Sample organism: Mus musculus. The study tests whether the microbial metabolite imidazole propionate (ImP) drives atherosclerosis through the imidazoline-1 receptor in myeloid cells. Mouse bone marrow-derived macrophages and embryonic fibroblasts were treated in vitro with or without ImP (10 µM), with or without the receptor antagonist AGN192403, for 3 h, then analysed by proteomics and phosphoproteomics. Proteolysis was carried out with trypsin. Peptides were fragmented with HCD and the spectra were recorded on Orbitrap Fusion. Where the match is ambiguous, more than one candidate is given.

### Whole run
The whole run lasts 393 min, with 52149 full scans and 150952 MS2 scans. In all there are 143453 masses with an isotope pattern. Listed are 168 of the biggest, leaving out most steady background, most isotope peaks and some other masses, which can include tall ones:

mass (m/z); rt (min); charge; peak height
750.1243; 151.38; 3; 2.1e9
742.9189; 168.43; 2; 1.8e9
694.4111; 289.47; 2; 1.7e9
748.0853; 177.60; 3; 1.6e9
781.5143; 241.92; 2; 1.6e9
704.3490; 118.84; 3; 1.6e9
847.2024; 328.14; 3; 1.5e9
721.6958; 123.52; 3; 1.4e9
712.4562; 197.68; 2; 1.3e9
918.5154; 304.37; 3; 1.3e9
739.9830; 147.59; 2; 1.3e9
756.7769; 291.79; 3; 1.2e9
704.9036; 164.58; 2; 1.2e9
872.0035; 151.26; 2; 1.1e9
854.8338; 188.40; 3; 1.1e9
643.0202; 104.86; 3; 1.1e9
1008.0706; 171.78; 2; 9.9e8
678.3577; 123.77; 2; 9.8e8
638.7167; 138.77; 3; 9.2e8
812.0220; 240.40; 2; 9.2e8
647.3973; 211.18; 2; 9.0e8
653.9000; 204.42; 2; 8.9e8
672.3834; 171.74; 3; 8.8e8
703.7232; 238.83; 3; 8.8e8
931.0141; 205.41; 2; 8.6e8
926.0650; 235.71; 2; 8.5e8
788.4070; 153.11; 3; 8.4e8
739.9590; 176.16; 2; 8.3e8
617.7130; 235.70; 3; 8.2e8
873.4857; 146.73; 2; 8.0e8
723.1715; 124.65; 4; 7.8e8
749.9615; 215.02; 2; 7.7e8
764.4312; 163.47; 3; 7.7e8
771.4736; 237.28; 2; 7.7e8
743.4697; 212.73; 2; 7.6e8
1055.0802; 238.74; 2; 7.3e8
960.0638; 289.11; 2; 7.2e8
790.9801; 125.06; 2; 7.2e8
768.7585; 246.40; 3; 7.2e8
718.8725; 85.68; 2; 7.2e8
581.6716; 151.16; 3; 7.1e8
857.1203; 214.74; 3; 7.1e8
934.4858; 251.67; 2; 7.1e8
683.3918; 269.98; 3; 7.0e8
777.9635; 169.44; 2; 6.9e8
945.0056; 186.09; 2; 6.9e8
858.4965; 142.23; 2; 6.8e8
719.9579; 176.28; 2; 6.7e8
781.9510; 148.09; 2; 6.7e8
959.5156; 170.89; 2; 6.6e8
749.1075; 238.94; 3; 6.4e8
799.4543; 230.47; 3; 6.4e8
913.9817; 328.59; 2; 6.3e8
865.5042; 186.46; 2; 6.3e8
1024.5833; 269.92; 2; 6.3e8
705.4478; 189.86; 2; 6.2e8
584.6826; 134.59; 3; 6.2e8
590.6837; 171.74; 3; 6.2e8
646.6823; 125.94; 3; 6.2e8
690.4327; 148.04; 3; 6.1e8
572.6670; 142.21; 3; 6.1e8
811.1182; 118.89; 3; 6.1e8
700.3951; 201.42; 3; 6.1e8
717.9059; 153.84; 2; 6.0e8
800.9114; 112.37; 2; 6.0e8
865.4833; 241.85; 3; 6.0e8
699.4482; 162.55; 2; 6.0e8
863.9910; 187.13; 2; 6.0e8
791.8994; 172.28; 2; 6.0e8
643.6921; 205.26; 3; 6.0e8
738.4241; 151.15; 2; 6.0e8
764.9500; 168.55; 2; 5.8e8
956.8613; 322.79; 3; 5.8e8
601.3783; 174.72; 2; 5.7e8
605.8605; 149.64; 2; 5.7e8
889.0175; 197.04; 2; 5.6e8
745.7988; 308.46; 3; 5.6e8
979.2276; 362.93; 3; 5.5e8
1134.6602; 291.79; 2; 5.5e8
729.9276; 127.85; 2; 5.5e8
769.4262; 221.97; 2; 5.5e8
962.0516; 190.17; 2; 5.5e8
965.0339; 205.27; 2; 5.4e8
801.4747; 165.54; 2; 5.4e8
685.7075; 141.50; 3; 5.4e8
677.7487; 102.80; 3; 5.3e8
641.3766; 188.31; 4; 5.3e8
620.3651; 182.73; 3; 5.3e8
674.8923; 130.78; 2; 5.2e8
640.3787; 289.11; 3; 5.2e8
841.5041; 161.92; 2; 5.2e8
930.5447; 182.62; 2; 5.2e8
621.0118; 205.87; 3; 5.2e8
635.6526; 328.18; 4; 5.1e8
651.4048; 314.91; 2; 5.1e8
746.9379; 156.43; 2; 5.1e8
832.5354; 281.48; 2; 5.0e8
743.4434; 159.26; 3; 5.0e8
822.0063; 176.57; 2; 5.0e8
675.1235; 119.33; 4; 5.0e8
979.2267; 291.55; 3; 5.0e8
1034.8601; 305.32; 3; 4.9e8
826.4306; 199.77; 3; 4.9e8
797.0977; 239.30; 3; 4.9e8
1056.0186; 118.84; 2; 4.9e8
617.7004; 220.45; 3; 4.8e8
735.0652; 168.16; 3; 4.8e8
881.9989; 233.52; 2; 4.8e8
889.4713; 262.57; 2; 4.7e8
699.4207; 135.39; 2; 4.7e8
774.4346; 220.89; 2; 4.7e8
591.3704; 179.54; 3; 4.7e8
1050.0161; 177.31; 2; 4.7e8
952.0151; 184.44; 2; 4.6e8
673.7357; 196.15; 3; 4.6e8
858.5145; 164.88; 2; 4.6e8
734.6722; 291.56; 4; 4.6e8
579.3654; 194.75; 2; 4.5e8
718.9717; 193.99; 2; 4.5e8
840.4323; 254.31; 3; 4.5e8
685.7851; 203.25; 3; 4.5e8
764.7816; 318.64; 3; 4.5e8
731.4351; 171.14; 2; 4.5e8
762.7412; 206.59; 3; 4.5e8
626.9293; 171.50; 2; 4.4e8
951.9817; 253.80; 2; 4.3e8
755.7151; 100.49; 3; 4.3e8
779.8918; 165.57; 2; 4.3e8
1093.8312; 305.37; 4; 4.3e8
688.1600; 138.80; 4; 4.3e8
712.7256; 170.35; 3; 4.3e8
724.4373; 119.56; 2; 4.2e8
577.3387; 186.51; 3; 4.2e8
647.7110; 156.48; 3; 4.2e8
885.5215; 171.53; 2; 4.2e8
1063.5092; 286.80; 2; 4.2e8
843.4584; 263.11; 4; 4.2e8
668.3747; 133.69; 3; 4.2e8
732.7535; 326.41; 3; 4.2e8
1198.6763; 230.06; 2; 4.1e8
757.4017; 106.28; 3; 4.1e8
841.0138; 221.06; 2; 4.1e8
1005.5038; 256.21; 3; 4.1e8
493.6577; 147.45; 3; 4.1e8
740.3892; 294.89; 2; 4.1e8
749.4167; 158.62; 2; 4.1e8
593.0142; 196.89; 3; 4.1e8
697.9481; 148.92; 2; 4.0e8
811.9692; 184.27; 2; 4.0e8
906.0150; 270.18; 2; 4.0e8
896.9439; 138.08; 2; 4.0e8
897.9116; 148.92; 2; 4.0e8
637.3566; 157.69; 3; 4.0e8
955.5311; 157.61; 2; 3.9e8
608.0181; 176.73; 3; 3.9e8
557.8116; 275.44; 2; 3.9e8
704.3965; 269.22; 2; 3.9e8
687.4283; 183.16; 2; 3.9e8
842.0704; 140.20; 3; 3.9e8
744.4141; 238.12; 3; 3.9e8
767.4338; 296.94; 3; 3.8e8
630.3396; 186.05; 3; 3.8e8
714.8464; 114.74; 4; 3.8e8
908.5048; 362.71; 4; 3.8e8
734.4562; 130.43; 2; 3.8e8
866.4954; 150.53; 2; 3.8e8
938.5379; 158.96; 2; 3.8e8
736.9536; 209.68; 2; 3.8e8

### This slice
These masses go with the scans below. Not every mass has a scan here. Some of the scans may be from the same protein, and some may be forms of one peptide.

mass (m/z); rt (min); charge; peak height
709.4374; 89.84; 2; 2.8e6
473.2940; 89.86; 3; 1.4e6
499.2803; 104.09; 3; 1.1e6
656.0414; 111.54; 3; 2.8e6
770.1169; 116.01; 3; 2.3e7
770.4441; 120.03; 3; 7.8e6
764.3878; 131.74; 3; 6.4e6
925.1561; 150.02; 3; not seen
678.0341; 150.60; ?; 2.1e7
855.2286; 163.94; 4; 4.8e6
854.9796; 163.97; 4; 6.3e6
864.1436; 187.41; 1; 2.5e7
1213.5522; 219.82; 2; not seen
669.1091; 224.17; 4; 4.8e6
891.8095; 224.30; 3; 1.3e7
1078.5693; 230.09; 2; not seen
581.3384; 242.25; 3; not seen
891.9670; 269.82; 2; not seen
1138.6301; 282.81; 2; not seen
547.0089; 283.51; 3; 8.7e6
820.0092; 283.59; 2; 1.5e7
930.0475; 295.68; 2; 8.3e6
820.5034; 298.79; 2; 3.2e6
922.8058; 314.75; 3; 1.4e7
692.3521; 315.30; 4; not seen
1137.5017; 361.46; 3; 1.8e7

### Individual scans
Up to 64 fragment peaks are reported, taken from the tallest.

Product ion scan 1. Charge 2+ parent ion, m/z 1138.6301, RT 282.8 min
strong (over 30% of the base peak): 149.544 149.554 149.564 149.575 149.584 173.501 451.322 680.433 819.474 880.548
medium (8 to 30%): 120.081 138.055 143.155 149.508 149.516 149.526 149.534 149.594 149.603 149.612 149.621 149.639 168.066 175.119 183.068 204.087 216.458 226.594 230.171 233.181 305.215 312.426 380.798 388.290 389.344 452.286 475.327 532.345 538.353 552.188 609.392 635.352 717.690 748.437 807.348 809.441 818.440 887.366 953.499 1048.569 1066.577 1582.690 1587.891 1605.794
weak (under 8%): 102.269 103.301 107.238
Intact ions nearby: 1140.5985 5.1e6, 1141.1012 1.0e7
Best match: [TMTpro]-FLDEGSLC[Carbamidomethyl]GLSIAASK[TMTpro]
Confidence in the match: very strong
From: U3 small nucleolar RNA-associated protein 18 homolog (Utp18, Q5SSI6)
Marked peaks:
* 451.322 = y1
* 538.353 = y2
* 609.392 = y3
* 680.433 = y4
* 880.548 = y6
* 452.286 = b1
* 809.441 = b4
* 953.499 = b6
* 1066.577 = b7
* 1048.569 = b7-H2O
* 120.081 = immonium F
* 305.215 = intact tag

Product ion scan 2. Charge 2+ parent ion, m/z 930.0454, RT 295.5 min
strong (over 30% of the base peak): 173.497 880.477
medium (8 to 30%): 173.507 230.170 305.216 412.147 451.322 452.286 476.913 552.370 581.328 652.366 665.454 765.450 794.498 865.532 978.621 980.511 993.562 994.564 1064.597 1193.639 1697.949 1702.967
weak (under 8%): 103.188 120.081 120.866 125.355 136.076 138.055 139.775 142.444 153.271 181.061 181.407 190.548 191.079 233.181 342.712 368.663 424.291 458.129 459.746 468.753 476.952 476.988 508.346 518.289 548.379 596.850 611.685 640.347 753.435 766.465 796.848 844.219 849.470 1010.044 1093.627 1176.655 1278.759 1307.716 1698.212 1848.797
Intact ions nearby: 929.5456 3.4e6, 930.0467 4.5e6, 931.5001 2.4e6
Best match: [TMTpro]-FEALDLAELTK[TMTpro] selected as M+1
Confidence in the match: strong
Also possible: [TMTpro]-EFLEGSNLITK[TMTpro] [very weak]
From: FUN14 domain-containing protein 2 (Fundc2, Q9D6K8)
Marked peaks, taking the likeliest candidate:
* 451.322 = y1
* 552.370 = y2
* 665.454 = y3
* 794.498 = y4
* 865.532 = y5
* 978.621 = y6
* 452.286 = b1
* 581.328 = b2
* 652.366 = b3
* 765.450 = b4
* 880.477 = b5
* 993.562 = b6
* 1064.597 = b7
* 1193.639 = b8
* 424.291 = a1
* 120.081 = immonium F
* 305.216 = intact tag
* 994.564 = b6 M+1

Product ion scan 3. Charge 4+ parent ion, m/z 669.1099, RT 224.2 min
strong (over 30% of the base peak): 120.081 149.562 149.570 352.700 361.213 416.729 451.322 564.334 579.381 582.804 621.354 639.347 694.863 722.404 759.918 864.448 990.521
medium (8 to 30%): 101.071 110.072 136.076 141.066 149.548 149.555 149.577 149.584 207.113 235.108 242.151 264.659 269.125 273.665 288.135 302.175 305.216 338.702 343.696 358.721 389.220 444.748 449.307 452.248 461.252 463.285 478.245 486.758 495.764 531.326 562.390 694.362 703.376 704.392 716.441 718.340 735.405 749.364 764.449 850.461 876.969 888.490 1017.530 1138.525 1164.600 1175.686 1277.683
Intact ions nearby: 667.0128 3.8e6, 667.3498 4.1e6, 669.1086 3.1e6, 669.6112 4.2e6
Best match: [TMTpro]-GTTGTQASFLQLFEGDHQK[TMTpro]
Confidence in the match: very strong
From: Adenylosuccinate lyase (Adsl, P54822)
Marked peaks:
* 451.322 = y1
* 579.381 = y2
* 716.441 = y3
* 358.721 = y3^2
* 888.490 = y5
* 444.748 = y5^2
* 1017.530 = y6
* 1164.600 = y7
* 582.804 = y7^2
* 1277.683 = y8
* 639.347 = y8^2
* 703.376 = y9^2
* 759.918 = y10^2
* 876.969 = y12^2
* 463.285 = b2
* 564.334 = b3
* 621.354 = b4
* 722.404 = b5
* 850.461 = b6
* 694.863 = y9-NH3^2
* 704.392 = b5-H2O
* 990.521 = b8-H2O
* 207.113 = SF-CO internal
* 235.108 = SF internal
* 242.151 = LQ internal
* 389.220 = FLQ internal
* 101.071 = immonium Q
* 110.072 = immonium H
* 120.081 = immonium F
* 305.216 = intact tag

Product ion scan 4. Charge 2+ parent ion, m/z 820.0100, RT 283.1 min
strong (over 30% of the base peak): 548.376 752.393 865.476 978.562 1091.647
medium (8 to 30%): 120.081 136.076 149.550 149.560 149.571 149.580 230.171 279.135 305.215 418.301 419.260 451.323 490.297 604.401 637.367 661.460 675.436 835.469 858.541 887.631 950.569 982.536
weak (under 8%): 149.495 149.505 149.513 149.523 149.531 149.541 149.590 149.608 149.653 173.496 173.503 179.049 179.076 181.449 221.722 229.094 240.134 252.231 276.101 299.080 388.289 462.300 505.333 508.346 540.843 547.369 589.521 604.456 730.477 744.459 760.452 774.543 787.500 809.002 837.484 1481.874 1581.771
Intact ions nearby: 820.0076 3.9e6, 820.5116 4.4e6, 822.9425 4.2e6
Best match: [TMTpro]-NAFDLLLPK[TMTpro]
Confidence in the match: very strong
From: Adenylosuccinate lyase (Adsl, P54822)
Marked peaks:
* 451.323 = y1
* 548.376 = y2
* 661.460 = y3
* 774.543 = y4
* 887.631 = y5
* 419.260 = b1
* 490.297 = b2
* 637.367 = b3
* 752.393 = b4
* 865.476 = b5
* 978.562 = b6
* 1091.647 = b7
* 462.300 = a2
* 837.484 = a5
* 950.569 = a6
* 120.081 = immonium F
* 305.215 = intact tag

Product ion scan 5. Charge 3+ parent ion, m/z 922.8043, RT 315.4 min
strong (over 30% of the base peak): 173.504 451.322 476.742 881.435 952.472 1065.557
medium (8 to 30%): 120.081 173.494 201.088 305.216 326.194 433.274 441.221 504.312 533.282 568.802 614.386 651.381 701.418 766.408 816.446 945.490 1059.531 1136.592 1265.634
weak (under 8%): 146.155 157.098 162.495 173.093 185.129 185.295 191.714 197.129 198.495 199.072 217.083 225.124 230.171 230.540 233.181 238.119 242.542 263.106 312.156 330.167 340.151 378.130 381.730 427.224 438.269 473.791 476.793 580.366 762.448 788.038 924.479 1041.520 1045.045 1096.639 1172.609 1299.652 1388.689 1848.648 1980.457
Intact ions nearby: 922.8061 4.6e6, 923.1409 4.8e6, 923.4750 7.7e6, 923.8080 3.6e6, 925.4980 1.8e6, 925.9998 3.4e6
Best match: [TMTpro]-QAFDDAIAELDTLNEDSYK[TMTpro]
Confidence in the match: very strong
From: 14-3-3 protein eta (Ywhah, P68510)
Marked peaks:
* 451.322 = y1
* 614.386 = y2
* 701.418 = y3
* 816.446 = y4
* 945.490 = y5
* 1059.531 = y6
* 1172.609 = y7
* 1388.689 = y9
* 433.274 = b1
* 504.312 = b2
* 651.381 = b3
* 766.408 = b4
* 881.435 = b5
* 952.472 = b6
* 1065.557 = b7
* 1136.592 = b8
* 1265.634 = b9
* 1041.520 = y6-H2O
* 924.479 = a6
* 173.093 = AE-CO internal
* 185.129 = AI internal
* 199.072 = DT-H2O internal
* 201.088 = AE internal
* 217.083 = DT internal
* 263.106 = FD internal
* 312.156 = LDT-H2O internal
* 330.167 = LDT internal
* 378.130 = FDD internal
* 120.081 = immonium F
* 305.216 = intact tag

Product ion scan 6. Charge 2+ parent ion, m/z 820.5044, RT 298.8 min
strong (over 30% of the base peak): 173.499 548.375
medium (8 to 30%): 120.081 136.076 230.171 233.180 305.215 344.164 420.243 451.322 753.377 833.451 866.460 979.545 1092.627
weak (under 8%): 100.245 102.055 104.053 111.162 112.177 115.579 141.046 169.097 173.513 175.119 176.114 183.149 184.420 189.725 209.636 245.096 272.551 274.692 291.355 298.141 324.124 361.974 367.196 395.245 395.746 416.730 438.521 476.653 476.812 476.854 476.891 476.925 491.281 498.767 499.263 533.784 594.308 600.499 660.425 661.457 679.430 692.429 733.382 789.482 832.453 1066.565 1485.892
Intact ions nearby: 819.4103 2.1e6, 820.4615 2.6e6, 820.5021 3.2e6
Against scan 4, the neutral mass is about 0.99 Da heavier. Recurring here: scan 4's y1, y2 and y3. Shifted by that mass: scan 4's b1 to 420.243, b2 to 491.281, b4 to 753.377, b5 to 866.460, b6 to 979.545.
Best match: [TMTpro]-N[Deamidated]AFDLLLPK[TMTpro]
Confidence in the match: very strong
From: Adenylosuccinate lyase (Adsl, P54822)
Marked peaks:
* 451.322 = y1
* 548.375 = y2
* 661.457 = y3
* 420.243 = b1
* 491.281 = b2
* 753.377 = b4
* 866.460 = b5
* 979.545 = b6
* 1092.627 = b7
* 120.081 = immonium F
* 305.215 = intact tag

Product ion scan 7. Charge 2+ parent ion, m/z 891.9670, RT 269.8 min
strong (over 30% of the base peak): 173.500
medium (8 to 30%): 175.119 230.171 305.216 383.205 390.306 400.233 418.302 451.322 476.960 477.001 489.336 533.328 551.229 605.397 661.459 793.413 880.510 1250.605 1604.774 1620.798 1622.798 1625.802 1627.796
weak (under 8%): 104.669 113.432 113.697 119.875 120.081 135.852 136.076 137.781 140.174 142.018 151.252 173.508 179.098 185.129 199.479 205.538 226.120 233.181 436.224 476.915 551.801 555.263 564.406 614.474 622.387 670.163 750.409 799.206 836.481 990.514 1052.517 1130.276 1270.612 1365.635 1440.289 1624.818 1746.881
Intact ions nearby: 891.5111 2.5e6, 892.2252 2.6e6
Best match: [TMTpro]-IDEMVC[Carbamidomethyl]FALPQR
Confidence in the match: very strong
From: ATPase family AAA domain-containing protein 3A (Atad3a, Q925I1)
Marked peaks:
* 175.119 = y1
* 400.233 = y3
* 990.514 = y8
* 1250.605 = y10
* 1365.635 = y11
* 418.302 = b1
* 533.328 = b2
* 793.413 = b4
* 1052.517 = b6
* 1270.612 = b8
* 383.205 = y3-NH3
* 390.306 = a1
* 120.081 = immonium F
* 305.216 = intact tag

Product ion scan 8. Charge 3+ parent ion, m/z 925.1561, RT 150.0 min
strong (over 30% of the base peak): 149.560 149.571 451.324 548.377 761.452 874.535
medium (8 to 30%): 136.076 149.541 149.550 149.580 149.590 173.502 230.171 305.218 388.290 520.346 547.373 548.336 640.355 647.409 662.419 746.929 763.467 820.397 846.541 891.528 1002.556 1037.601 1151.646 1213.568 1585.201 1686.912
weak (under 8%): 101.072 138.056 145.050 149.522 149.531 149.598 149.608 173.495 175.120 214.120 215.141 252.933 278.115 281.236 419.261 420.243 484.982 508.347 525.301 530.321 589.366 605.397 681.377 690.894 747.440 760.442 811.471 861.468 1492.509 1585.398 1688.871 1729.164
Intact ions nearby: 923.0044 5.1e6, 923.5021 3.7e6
Best match: [TMTpro]-SGVVNIYNQDSC[Carbamidomethyl]LQQTNPK[TMTpro]
Confidence in the match: very strong
From: U3 small nucleolar RNA-associated protein 18 homolog (Utp18, Q5SSI6)
Marked peaks:
* 451.324 = y1
* 548.377 = y2
* 662.419 = y3
* 763.467 = y4
* 891.528 = y5
* 548.336 = b3
* 647.409 = b4
* 761.452 = b5
* 874.535 = b6
* 1037.601 = b7
* 1151.646 = b8
* 1002.556 = y6-NH3
* 520.346 = a3
* 846.541 = a6
* 214.120 = VN internal
* 278.115 = YN internal
* 101.072 = immonium Q
* 136.076 = immonium Y
* 305.218 = intact tag

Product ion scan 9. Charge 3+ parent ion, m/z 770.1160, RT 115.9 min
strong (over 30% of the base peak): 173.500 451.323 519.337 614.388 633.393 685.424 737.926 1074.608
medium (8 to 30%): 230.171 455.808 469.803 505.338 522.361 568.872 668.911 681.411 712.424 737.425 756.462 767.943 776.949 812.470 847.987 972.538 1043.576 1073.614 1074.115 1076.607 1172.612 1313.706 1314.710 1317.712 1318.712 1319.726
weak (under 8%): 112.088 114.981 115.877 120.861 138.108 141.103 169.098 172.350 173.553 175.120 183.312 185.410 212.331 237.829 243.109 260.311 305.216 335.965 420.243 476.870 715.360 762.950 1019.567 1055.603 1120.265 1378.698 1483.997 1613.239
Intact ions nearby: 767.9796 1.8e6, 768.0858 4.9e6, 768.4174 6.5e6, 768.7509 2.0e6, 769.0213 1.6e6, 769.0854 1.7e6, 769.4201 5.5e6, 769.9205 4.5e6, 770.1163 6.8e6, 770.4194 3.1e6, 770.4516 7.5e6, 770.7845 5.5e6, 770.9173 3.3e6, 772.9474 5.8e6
Best match: [TMTpro]-K[TMTpro]NSVVEASEAAYK[TMTpro]
Confidence in the match: very strong
From: 14-3-3 protein eta (Ywhah, P68510)
Marked peaks:
* 451.323 = y1
* 614.388 = y2
* 685.424 = y3
* 756.462 = y4
* 972.538 = y6
* 1043.576 = y7
* 1172.612 = y8
* 469.803 = b3^2
* 519.337 = b4^2
* 568.872 = b5^2
* 633.393 = b6^2
* 668.911 = b7^2
* 712.424 = b8^2
* 776.949 = b9^2
* 812.470 = b10^2
* 847.987 = b11^2
* 767.943 = b9-H2O^2
* 305.216 = intact tag

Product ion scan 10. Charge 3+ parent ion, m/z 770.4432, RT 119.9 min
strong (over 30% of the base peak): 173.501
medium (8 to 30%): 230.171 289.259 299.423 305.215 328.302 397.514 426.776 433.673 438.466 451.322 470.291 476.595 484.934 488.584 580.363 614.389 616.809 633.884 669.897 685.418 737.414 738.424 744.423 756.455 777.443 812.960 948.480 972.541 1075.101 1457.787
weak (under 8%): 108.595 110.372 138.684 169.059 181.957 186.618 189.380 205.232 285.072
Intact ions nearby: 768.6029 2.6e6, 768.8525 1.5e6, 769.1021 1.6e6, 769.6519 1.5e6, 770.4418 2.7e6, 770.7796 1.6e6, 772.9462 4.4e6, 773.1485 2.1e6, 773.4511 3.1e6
Relative to scan 9, the neutral mass is about 0.98 Da heavier. The peaks in common include scan 9's y1, y2, y3, y4 and y6. Moved by the same mass, divided by the ion's charge: that scan's b3^2 to 470.291, b6^2 to 633.884, b9^2 to 777.443, b10^2 to 812.960.
Best match: [TMTpro]-K[TMTpro]N[Deamidated]SVVEASEAAYK[TMTpro]
Confidence in the match: very strong
From: 14-3-3 protein eta (Ywhah, P68510)
Marked peaks:
* 451.322 = y1
* 614.389 = y2
* 685.418 = y3
* 756.455 = y4
* 972.541 = y6
* 1457.787 = y11
* 426.776 = b2^2
* 470.291 = b3^2
* 633.884 = b6^2
* 777.443 = b9^2
* 812.960 = b10^2
* 305.215 = intact tag

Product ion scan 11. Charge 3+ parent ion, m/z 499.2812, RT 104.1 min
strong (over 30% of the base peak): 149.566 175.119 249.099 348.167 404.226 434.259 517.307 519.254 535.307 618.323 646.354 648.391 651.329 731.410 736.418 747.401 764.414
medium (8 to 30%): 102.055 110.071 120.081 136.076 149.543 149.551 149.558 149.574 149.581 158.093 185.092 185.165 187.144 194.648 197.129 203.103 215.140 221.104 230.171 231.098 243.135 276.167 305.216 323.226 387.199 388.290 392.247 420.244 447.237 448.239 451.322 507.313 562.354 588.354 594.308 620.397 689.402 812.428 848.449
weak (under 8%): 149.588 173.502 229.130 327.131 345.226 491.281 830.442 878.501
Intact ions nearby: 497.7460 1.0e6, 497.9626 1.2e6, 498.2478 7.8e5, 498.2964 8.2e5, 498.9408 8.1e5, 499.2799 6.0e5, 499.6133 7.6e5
Best match: [TMTpro]-ETLTTELQTR
Confidence in the match: very strong
From: Polycomb protein Suz12 (Suz12, Q80U70)
Marked peaks:
* 175.119 = y1
* 276.167 = y2
* 404.226 = y3
* 517.307 = y4
* 646.354 = y5
* 747.401 = y6
* 848.449 = y7
* 434.259 = b1
* 535.307 = b2
* 648.391 = b3
* 158.093 = y1-NH3
* 387.199 = y3-NH3
* 830.442 = y7-H2O
* 507.313 = a2
* 620.397 = a3
* 102.055 = immonium E
* 305.216 = intact tag

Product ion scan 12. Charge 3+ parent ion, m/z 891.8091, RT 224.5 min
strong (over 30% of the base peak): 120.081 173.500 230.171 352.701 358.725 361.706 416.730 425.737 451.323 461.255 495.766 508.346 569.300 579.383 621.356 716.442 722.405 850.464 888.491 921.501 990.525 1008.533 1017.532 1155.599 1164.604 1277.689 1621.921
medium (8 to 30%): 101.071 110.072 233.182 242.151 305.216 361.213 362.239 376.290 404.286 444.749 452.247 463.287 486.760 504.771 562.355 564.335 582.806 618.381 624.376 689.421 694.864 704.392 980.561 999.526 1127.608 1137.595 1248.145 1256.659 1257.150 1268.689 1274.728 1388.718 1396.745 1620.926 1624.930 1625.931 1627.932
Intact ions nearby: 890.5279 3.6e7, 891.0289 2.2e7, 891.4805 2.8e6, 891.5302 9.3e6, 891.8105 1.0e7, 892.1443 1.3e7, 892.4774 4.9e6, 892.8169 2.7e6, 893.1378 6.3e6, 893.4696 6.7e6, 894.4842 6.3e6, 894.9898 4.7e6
Same neutral mass as scan 3, at another charge and at about the same time. Shared peaks include scan 3's y3, y3^2, y5, y5^2, y6, y7, y7^2 and y8.
Best match: [TMTpro]-GTTGTQASFLQLFEGDHQK[TMTpro]
Confidence in the match: very strong
From: Adenylosuccinate lyase (Adsl, P54822)
Marked peaks:
* 451.323 = y1
* 579.383 = y2
* 716.442 = y3
* 358.725 = y3^2
* 888.491 = y5
* 444.749 = y5^2
* 1017.532 = y6
* 1164.604 = y7
* 582.806 = y7^2
* 1277.689 = y8
* 362.239 = b1
* 463.287 = b2
* 564.335 = b3
* 621.356 = b4
* 722.405 = b5
* 850.464 = b6
* 921.501 = b7
* 1008.533 = b8
* 1155.599 = b9
* 1268.689 = b10
* 1396.745 = b11
* 562.355 = y2-NH3
* 999.526 = y6-H2O
* 1388.718 = y9-NH3
* 694.864 = y9-NH3^2
* 704.392 = b5-H2O
* 990.525 = b8-H2O
* 1137.595 = b9-H2O
* 1127.608 = a9
* 242.151 = LQ internal
* 101.071 = immonium Q
* 110.072 = immonium H
* 120.081 = immonium F
* 305.216 = intact tag

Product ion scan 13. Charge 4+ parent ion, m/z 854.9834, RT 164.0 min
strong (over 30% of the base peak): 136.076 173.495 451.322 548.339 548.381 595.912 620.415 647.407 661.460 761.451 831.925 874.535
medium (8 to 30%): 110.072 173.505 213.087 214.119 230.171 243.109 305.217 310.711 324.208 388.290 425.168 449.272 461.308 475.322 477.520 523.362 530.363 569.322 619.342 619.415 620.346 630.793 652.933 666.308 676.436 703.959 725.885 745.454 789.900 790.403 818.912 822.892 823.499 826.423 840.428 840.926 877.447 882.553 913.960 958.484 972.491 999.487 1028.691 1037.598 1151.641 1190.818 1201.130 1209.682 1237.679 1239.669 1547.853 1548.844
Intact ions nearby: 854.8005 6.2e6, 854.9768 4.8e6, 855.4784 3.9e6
Best match: [TMTpro]-SGVVNIYNQDSC[Carbamidomethyl]LQQTNPK[TMTpro]PIK[TMTpro] selected as M+1
Confidence in the match: strong
From: U3 small nucleolar RNA-associated protein 18 homolog (Utp18, Q5SSI6)
Marked peaks:
* 451.322 = y1
* 661.460 = y3
* 1190.818 = y5
* 595.912 = y5^2
* 652.933 = y6^2
* 449.272 = b2
* 548.339 = b3
* 647.407 = b4
* 761.451 = b5
* 874.535 = b6
* 1037.598 = b7
* 1151.641 = b8
* 619.415 = a4
* 745.454 = TNPK[TMTpro] internal
* 136.076 = immonium Y
* 305.217 = intact tag
* 620.415 = a4 M+1

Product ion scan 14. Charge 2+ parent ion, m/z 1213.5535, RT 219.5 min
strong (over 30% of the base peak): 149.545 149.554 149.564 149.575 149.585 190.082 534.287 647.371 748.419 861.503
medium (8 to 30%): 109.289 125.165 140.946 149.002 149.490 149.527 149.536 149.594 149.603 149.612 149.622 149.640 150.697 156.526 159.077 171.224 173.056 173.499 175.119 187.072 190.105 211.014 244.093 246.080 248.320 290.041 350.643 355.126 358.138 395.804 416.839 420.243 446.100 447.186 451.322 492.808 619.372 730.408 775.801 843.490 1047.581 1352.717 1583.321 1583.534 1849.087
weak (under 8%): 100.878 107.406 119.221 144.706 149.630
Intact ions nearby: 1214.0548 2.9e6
Best match: [TMTpro]-DNLTLWTSDQQDEEAGEGN
Confidence in the match: strong
From: 14-3-3 protein eta (Ywhah, P68510)
Marked peaks:
* 190.082 = y2
* 447.186 = y5
* 420.243 = b1
* 534.287 = b2
* 647.371 = b3
* 748.419 = b4
* 861.503 = b5
* 1047.581 = b6
* 173.056 = y2-NH3
* 358.138 = y4-H2O
* 730.408 = b4-H2O
* 843.490 = b5-H2O
* 619.372 = a3
* 244.093 = GEG internal

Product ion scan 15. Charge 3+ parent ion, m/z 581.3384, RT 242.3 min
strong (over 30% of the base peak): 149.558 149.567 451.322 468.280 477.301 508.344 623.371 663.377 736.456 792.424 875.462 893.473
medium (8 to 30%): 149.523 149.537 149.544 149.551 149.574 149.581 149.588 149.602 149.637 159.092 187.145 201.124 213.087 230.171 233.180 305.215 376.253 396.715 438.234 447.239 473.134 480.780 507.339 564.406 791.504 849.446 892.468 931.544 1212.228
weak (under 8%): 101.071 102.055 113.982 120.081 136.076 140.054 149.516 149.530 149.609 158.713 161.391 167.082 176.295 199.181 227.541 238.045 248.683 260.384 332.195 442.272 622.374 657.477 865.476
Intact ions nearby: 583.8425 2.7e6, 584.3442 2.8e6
Best match: [TMTpro]-ATWETILDGK[TMTpro]
Confidence in the match: very strong
From: Polycomb protein Suz12 (Suz12, Q80U70)
Marked peaks:
* 451.322 = y1
* 508.344 = y2
* 623.371 = y3
* 736.456 = y4
* 376.253 = b1
* 477.301 = b2
* 663.377 = b3
* 792.424 = b4
* 893.473 = b5
* 875.462 = b5-H2O
* 865.476 = a5
* 102.055 = immonium E
* 159.092 = immonium W
* 305.215 = intact tag

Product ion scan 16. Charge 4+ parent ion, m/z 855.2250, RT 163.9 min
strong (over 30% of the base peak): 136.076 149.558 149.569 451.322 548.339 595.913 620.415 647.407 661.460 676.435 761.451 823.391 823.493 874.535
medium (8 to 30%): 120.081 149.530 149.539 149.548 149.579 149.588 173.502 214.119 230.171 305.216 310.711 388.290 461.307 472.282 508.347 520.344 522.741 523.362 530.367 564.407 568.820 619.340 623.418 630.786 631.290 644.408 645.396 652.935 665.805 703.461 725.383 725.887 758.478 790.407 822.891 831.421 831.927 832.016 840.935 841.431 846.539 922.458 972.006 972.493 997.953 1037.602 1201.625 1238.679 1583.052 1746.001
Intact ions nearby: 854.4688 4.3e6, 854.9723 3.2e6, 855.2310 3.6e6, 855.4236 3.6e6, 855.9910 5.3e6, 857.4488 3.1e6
Best match: [TMTpro]-SGVVNIYNQDSC[Carbamidomethyl]LQQ[Deamidated]TNPK[TMTpro]PIK[TMTpro] selected as M+1
Confidence in the match: very weak
Also possible: [TMTpro]-SGVVNIYNQDSC[Carbamidomethyl]LQ[Deamidated]QTNPK[TMTpro]PIK[TMTpro] selected as M+1 [very weak]; [TMTpro]-SGVVNIYN[Deamidated]QDSC[Carbamidomethyl]LQQTNPK[TMTpro]PIK[TMTpro] selected as M+1 [very weak]; [TMTpro]-SGVVNIYNQDSC[Carbamidomethyl]LQQTNPK[TMTpro]PIK[TMTpro] selected as M+2 [very weak]
From: U3 small nucleolar RNA-associated protein 18 homolog (Utp18, Q5SSI6)
Marked peaks, taking the likeliest candidate:
* 451.322 = y1
* 564.407 = y2
* 661.460 = y3
* 595.913 = y5^2
* 652.935 = y6^2
* 703.461 = y7^2
* 832.016 = y9^2
* 548.339 = b3
* 647.407 = b4
* 761.451 = b5
* 874.535 = b6
* 1037.602 = b7
* 823.493 = y9-NH3^2
* 520.344 = a3
* 846.539 = a6
* 214.119 = VN internal
* 530.367 = PK[TMTpro] internal
* 644.408 = NPK[TMTpro] internal
* 136.076 = immonium Y
* 305.216 = intact tag

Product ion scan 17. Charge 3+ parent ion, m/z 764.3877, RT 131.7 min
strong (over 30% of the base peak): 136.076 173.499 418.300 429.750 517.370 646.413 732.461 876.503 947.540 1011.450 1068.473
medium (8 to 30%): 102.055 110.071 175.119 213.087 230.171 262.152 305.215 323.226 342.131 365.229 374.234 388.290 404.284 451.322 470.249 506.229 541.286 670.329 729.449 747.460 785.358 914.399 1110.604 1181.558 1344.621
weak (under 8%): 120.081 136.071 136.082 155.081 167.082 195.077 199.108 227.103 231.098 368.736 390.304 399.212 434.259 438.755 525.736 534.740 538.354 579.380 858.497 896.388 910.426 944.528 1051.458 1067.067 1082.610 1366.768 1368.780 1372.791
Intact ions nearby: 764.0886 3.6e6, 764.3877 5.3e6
Best match: [TMTpro]-IVETEAYLGPEDEAAHSR
Confidence in the match: very strong
From: DNA-3-methyladenine glycosylase (Mpg, Q04841)
Marked peaks:
* 175.119 = y1
* 262.152 = y2
* 399.212 = y3
* 470.249 = y4
* 541.286 = y5
* 670.329 = y6
* 785.358 = y7
* 914.399 = y8
* 1011.450 = y9
* 506.229 = y9^2
* 1068.473 = y10
* 534.740 = y10^2
* 1181.558 = y11
* 1344.621 = y12
* 418.300 = b1
* 517.370 = b2
* 646.413 = b3
* 747.460 = b4
* 876.503 = b5
* 947.540 = b6
* 1110.604 = b7
* 896.388 = y8-H2O
* 525.736 = y10-H2O^2
* 729.449 = b4-H2O
* 858.497 = b5-H2O
* 390.304 = a1
* 1082.610 = a7
* 155.081 = GP internal
* 199.108 = PE-CO internal
* 213.087 = ET-H2O internal
* 227.103 = PE internal
* 231.098 = ET internal
* 342.131 = PED internal
* 102.055 = immonium E
* 110.071 = immonium H
* 136.076 = immonium Y
* 305.215 = intact tag

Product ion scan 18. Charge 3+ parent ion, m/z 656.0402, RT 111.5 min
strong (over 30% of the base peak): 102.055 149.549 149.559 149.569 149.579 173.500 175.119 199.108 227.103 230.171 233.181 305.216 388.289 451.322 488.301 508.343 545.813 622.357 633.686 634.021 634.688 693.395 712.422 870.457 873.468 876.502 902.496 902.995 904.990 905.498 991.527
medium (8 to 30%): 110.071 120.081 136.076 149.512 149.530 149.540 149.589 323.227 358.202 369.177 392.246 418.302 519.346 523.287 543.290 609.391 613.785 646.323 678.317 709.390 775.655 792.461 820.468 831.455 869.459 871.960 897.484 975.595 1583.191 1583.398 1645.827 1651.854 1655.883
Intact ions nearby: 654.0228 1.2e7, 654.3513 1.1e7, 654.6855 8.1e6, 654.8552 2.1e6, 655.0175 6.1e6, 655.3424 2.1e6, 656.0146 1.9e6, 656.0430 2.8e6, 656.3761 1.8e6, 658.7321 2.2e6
Best match: [TMTpro]-LTLEDDK[TMTpro]PAAER
Confidence in the match: very strong
From: U3 small nucleolar RNA-associated protein 18 homolog (Utp18, Q5SSI6)
Marked peaks:
* 175.119 = y1
* 543.290 = y5
* 975.595 = y6
* 488.301 = y6^2
* 545.813 = y7^2
* 418.302 = b1
* 519.346 = b2
* 876.502 = b5
* 991.527 = b6
* 712.422 = b7^2
* 102.055 = immonium E
* 305.216 = intact tag

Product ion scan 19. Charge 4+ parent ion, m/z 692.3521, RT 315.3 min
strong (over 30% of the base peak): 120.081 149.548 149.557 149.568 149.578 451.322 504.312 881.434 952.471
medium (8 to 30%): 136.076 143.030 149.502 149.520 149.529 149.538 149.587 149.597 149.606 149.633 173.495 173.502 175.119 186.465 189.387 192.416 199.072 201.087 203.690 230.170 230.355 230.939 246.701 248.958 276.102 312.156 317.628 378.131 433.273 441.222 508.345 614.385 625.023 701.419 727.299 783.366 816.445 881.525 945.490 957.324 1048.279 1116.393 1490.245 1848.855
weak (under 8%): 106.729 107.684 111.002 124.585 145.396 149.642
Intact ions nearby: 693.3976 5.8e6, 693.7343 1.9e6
The same neutral mass as scan 5, in a different charge state and at about the same time. Recurring here: that scan's b2, b5, b6, y1, y2, y3, y4 and y5.
Best match: [TMTpro]-QAFDDAIAELDTLNEDSYK[TMTpro]
Confidence in the match: strong
From: 14-3-3 protein eta (Ywhah, P68510)
Marked peaks:
* 451.322 = y1
* 614.385 = y2
* 701.419 = y3
* 816.445 = y4
* 945.490 = y5
* 433.273 = b1
* 504.312 = b2
* 881.434 = b5
* 952.471 = b6
* 378.131 = FDD internal
* 120.081 = immonium F
* 136.076 = immonium Y

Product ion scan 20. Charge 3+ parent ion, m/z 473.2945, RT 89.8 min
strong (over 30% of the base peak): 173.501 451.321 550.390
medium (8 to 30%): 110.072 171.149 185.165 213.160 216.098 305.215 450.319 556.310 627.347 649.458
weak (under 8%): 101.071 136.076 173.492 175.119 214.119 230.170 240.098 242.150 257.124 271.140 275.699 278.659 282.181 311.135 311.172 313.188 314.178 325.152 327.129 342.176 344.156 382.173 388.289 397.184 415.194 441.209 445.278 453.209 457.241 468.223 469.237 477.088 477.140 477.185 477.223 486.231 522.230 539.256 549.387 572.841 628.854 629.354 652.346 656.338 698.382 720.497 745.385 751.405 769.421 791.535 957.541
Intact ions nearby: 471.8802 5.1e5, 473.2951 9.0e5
Best match: VLSQQAAAVVK[TMTpro]
Confidence in the match: very strong
From: Adenylosuccinate lyase (Adsl, P54822)
Marked peaks:
* 451.321 = y1
* 550.390 = y2
* 275.699 = y2^2
* 649.458 = y3
* 720.497 = y4
* 791.535 = y5
* 213.160 = b2
* 556.310 = b5
* 627.347 = b6
* 698.382 = b7
* 769.421 = b8
* 282.181 = b3-H2O
* 751.405 = b8-H2O
* 185.165 = a2
* 214.119 = AAA internal
* 216.098 = SQ internal
* 242.150 = AAV internal
* 257.124 = QQ internal
* 271.140 = QAA internal
* 313.188 = AAAV internal
* 342.176 = QAAA internal
* 344.156 = SQQ internal
* 415.194 = SQQA internal
* 457.241 = LSQQ internal
* 101.071 = immonium Q
* 305.215 = intact tag

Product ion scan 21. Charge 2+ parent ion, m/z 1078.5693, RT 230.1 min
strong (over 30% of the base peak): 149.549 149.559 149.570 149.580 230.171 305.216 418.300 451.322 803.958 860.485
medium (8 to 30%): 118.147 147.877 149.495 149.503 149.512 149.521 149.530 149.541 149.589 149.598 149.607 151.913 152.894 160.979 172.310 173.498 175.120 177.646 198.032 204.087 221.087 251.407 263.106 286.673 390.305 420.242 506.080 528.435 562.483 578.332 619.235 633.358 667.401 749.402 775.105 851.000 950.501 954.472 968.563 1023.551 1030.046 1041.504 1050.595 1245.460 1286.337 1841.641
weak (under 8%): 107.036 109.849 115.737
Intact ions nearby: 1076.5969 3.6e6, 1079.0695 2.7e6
Best match: [TMTpro]-LC[Carbamidomethyl]FDNSFSTISEK[TMTpro]
Confidence in the match: very strong
From: Transmembrane emp24 domain-containing protein 1 (Tmed1, Q3V009)
Marked peaks:
* 451.322 = y1
* 667.401 = y3
* 968.563 = y6
* 418.300 = b1
* 578.332 = b2
* 954.472 = b5
* 1041.504 = b6
* 390.305 = a1
* 305.216 = intact tag

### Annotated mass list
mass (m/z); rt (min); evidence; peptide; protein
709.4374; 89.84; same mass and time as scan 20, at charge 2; VLSQQAAAVVK[TMTpro]; Adsl
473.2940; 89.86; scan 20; VLSQQAAAVVK[TMTpro]; Adsl
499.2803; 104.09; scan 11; [TMTpro]-ETLTTELQTR; Suz12
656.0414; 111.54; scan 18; [TMTpro]-LTLEDDK[TMTpro]PAAER; Utp18
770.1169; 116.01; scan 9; [TMTpro]-K[TMTpro]NSVVEASEAAYK[TMTpro]; Ywhah
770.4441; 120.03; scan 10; [TMTpro]-K[TMTpro]N[Deamidated]SVVEASEAAYK[TMTpro]; Ywhah
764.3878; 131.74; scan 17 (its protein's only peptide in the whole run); [TMTpro]-IVETEAYLGPEDEAAHSR; Mpg (rests on one peptide)
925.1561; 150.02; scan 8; [TMTpro]-SGVVNIYNQDSC[Carbamidomethyl]LQQTNPK[TMTpro]; Utp18
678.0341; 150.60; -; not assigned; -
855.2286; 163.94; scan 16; [TMTpro]-SGVVNIYNQDSC[Carbamidomethyl]LQQ[Deamidated]TNPK[TMTpro]PIK[TMTpro] selected as M+1 (uncertain); Utp18
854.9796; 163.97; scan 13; [TMTpro]-SGVVNIYNQDSC[Carbamidomethyl]LQQTNPK[TMTpro]PIK[TMTpro] selected as M+1; Utp18
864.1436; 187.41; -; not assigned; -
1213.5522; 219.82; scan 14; [TMTpro]-DNLTLWTSDQQDEEAGEGN; Ywhah
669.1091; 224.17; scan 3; [TMTpro]-GTTGTQASFLQLFEGDHQK[TMTpro]; Adsl
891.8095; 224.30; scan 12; [TMTpro]-GTTGTQASFLQLFEGDHQK[TMTpro]; Adsl
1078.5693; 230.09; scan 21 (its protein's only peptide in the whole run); [TMTpro]-LC[Carbamidomethyl]FDNSFSTISEK[TMTpro]; Tmed1 (rests on one peptide)
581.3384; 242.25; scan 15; [TMTpro]-ATWETILDGK[TMTpro]; Suz12
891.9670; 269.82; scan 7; [TMTpro]-IDEMVC[Carbamidomethyl]FALPQR; Atad3a
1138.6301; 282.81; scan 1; [TMTpro]-FLDEGSLC[Carbamidomethyl]GLSIAASK[TMTpro]; Utp18
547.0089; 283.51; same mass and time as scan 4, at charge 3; [TMTpro]-NAFDLLLPK[TMTpro]; Adsl
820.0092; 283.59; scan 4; [TMTpro]-NAFDLLLPK[TMTpro]; Adsl
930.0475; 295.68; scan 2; [TMTpro]-FEALDLAELTK[TMTpro] selected as M+1; Fundc2
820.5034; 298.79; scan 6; [TMTpro]-N[Deamidated]AFDLLLPK[TMTpro]; Adsl
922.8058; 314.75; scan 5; [TMTpro]-QAFDDAIAELDTLNEDSYK[TMTpro]; Ywhah
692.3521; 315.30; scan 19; [TMTpro]-QAFDDAIAELDTLNEDSYK[TMTpro]; Ywhah
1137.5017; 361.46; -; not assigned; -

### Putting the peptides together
- Scans 1, 8, 13, 16 and 18: 4 peptides of U3 small nucleolar RNA-associated protein 18 homolog (Utp18, Q5SSI6). These scans cover residues 72-83, 416-431 and 442-463 of its 552 residues.
- Scans 3, 4, 6, 12 and 20: 3 peptides of Adenylosuccinate lyase (Adsl, P54822). These scans cover residues 126-134, 200-218 and 405-415 of its 484 residues.
- Scans 5, 9, 10, 14 and 19: 3 peptides of 14-3-3 protein eta (Ywhah, P68510). These scans cover residues 143-155, 199-217 and 228-246 of its 246 residues.
- Scans 11 and 15: 2 peptides of Polycomb protein Suz12 (Suz12, Q80U70). These scans cover residues 334-343 and 406-415 of its 741 residues.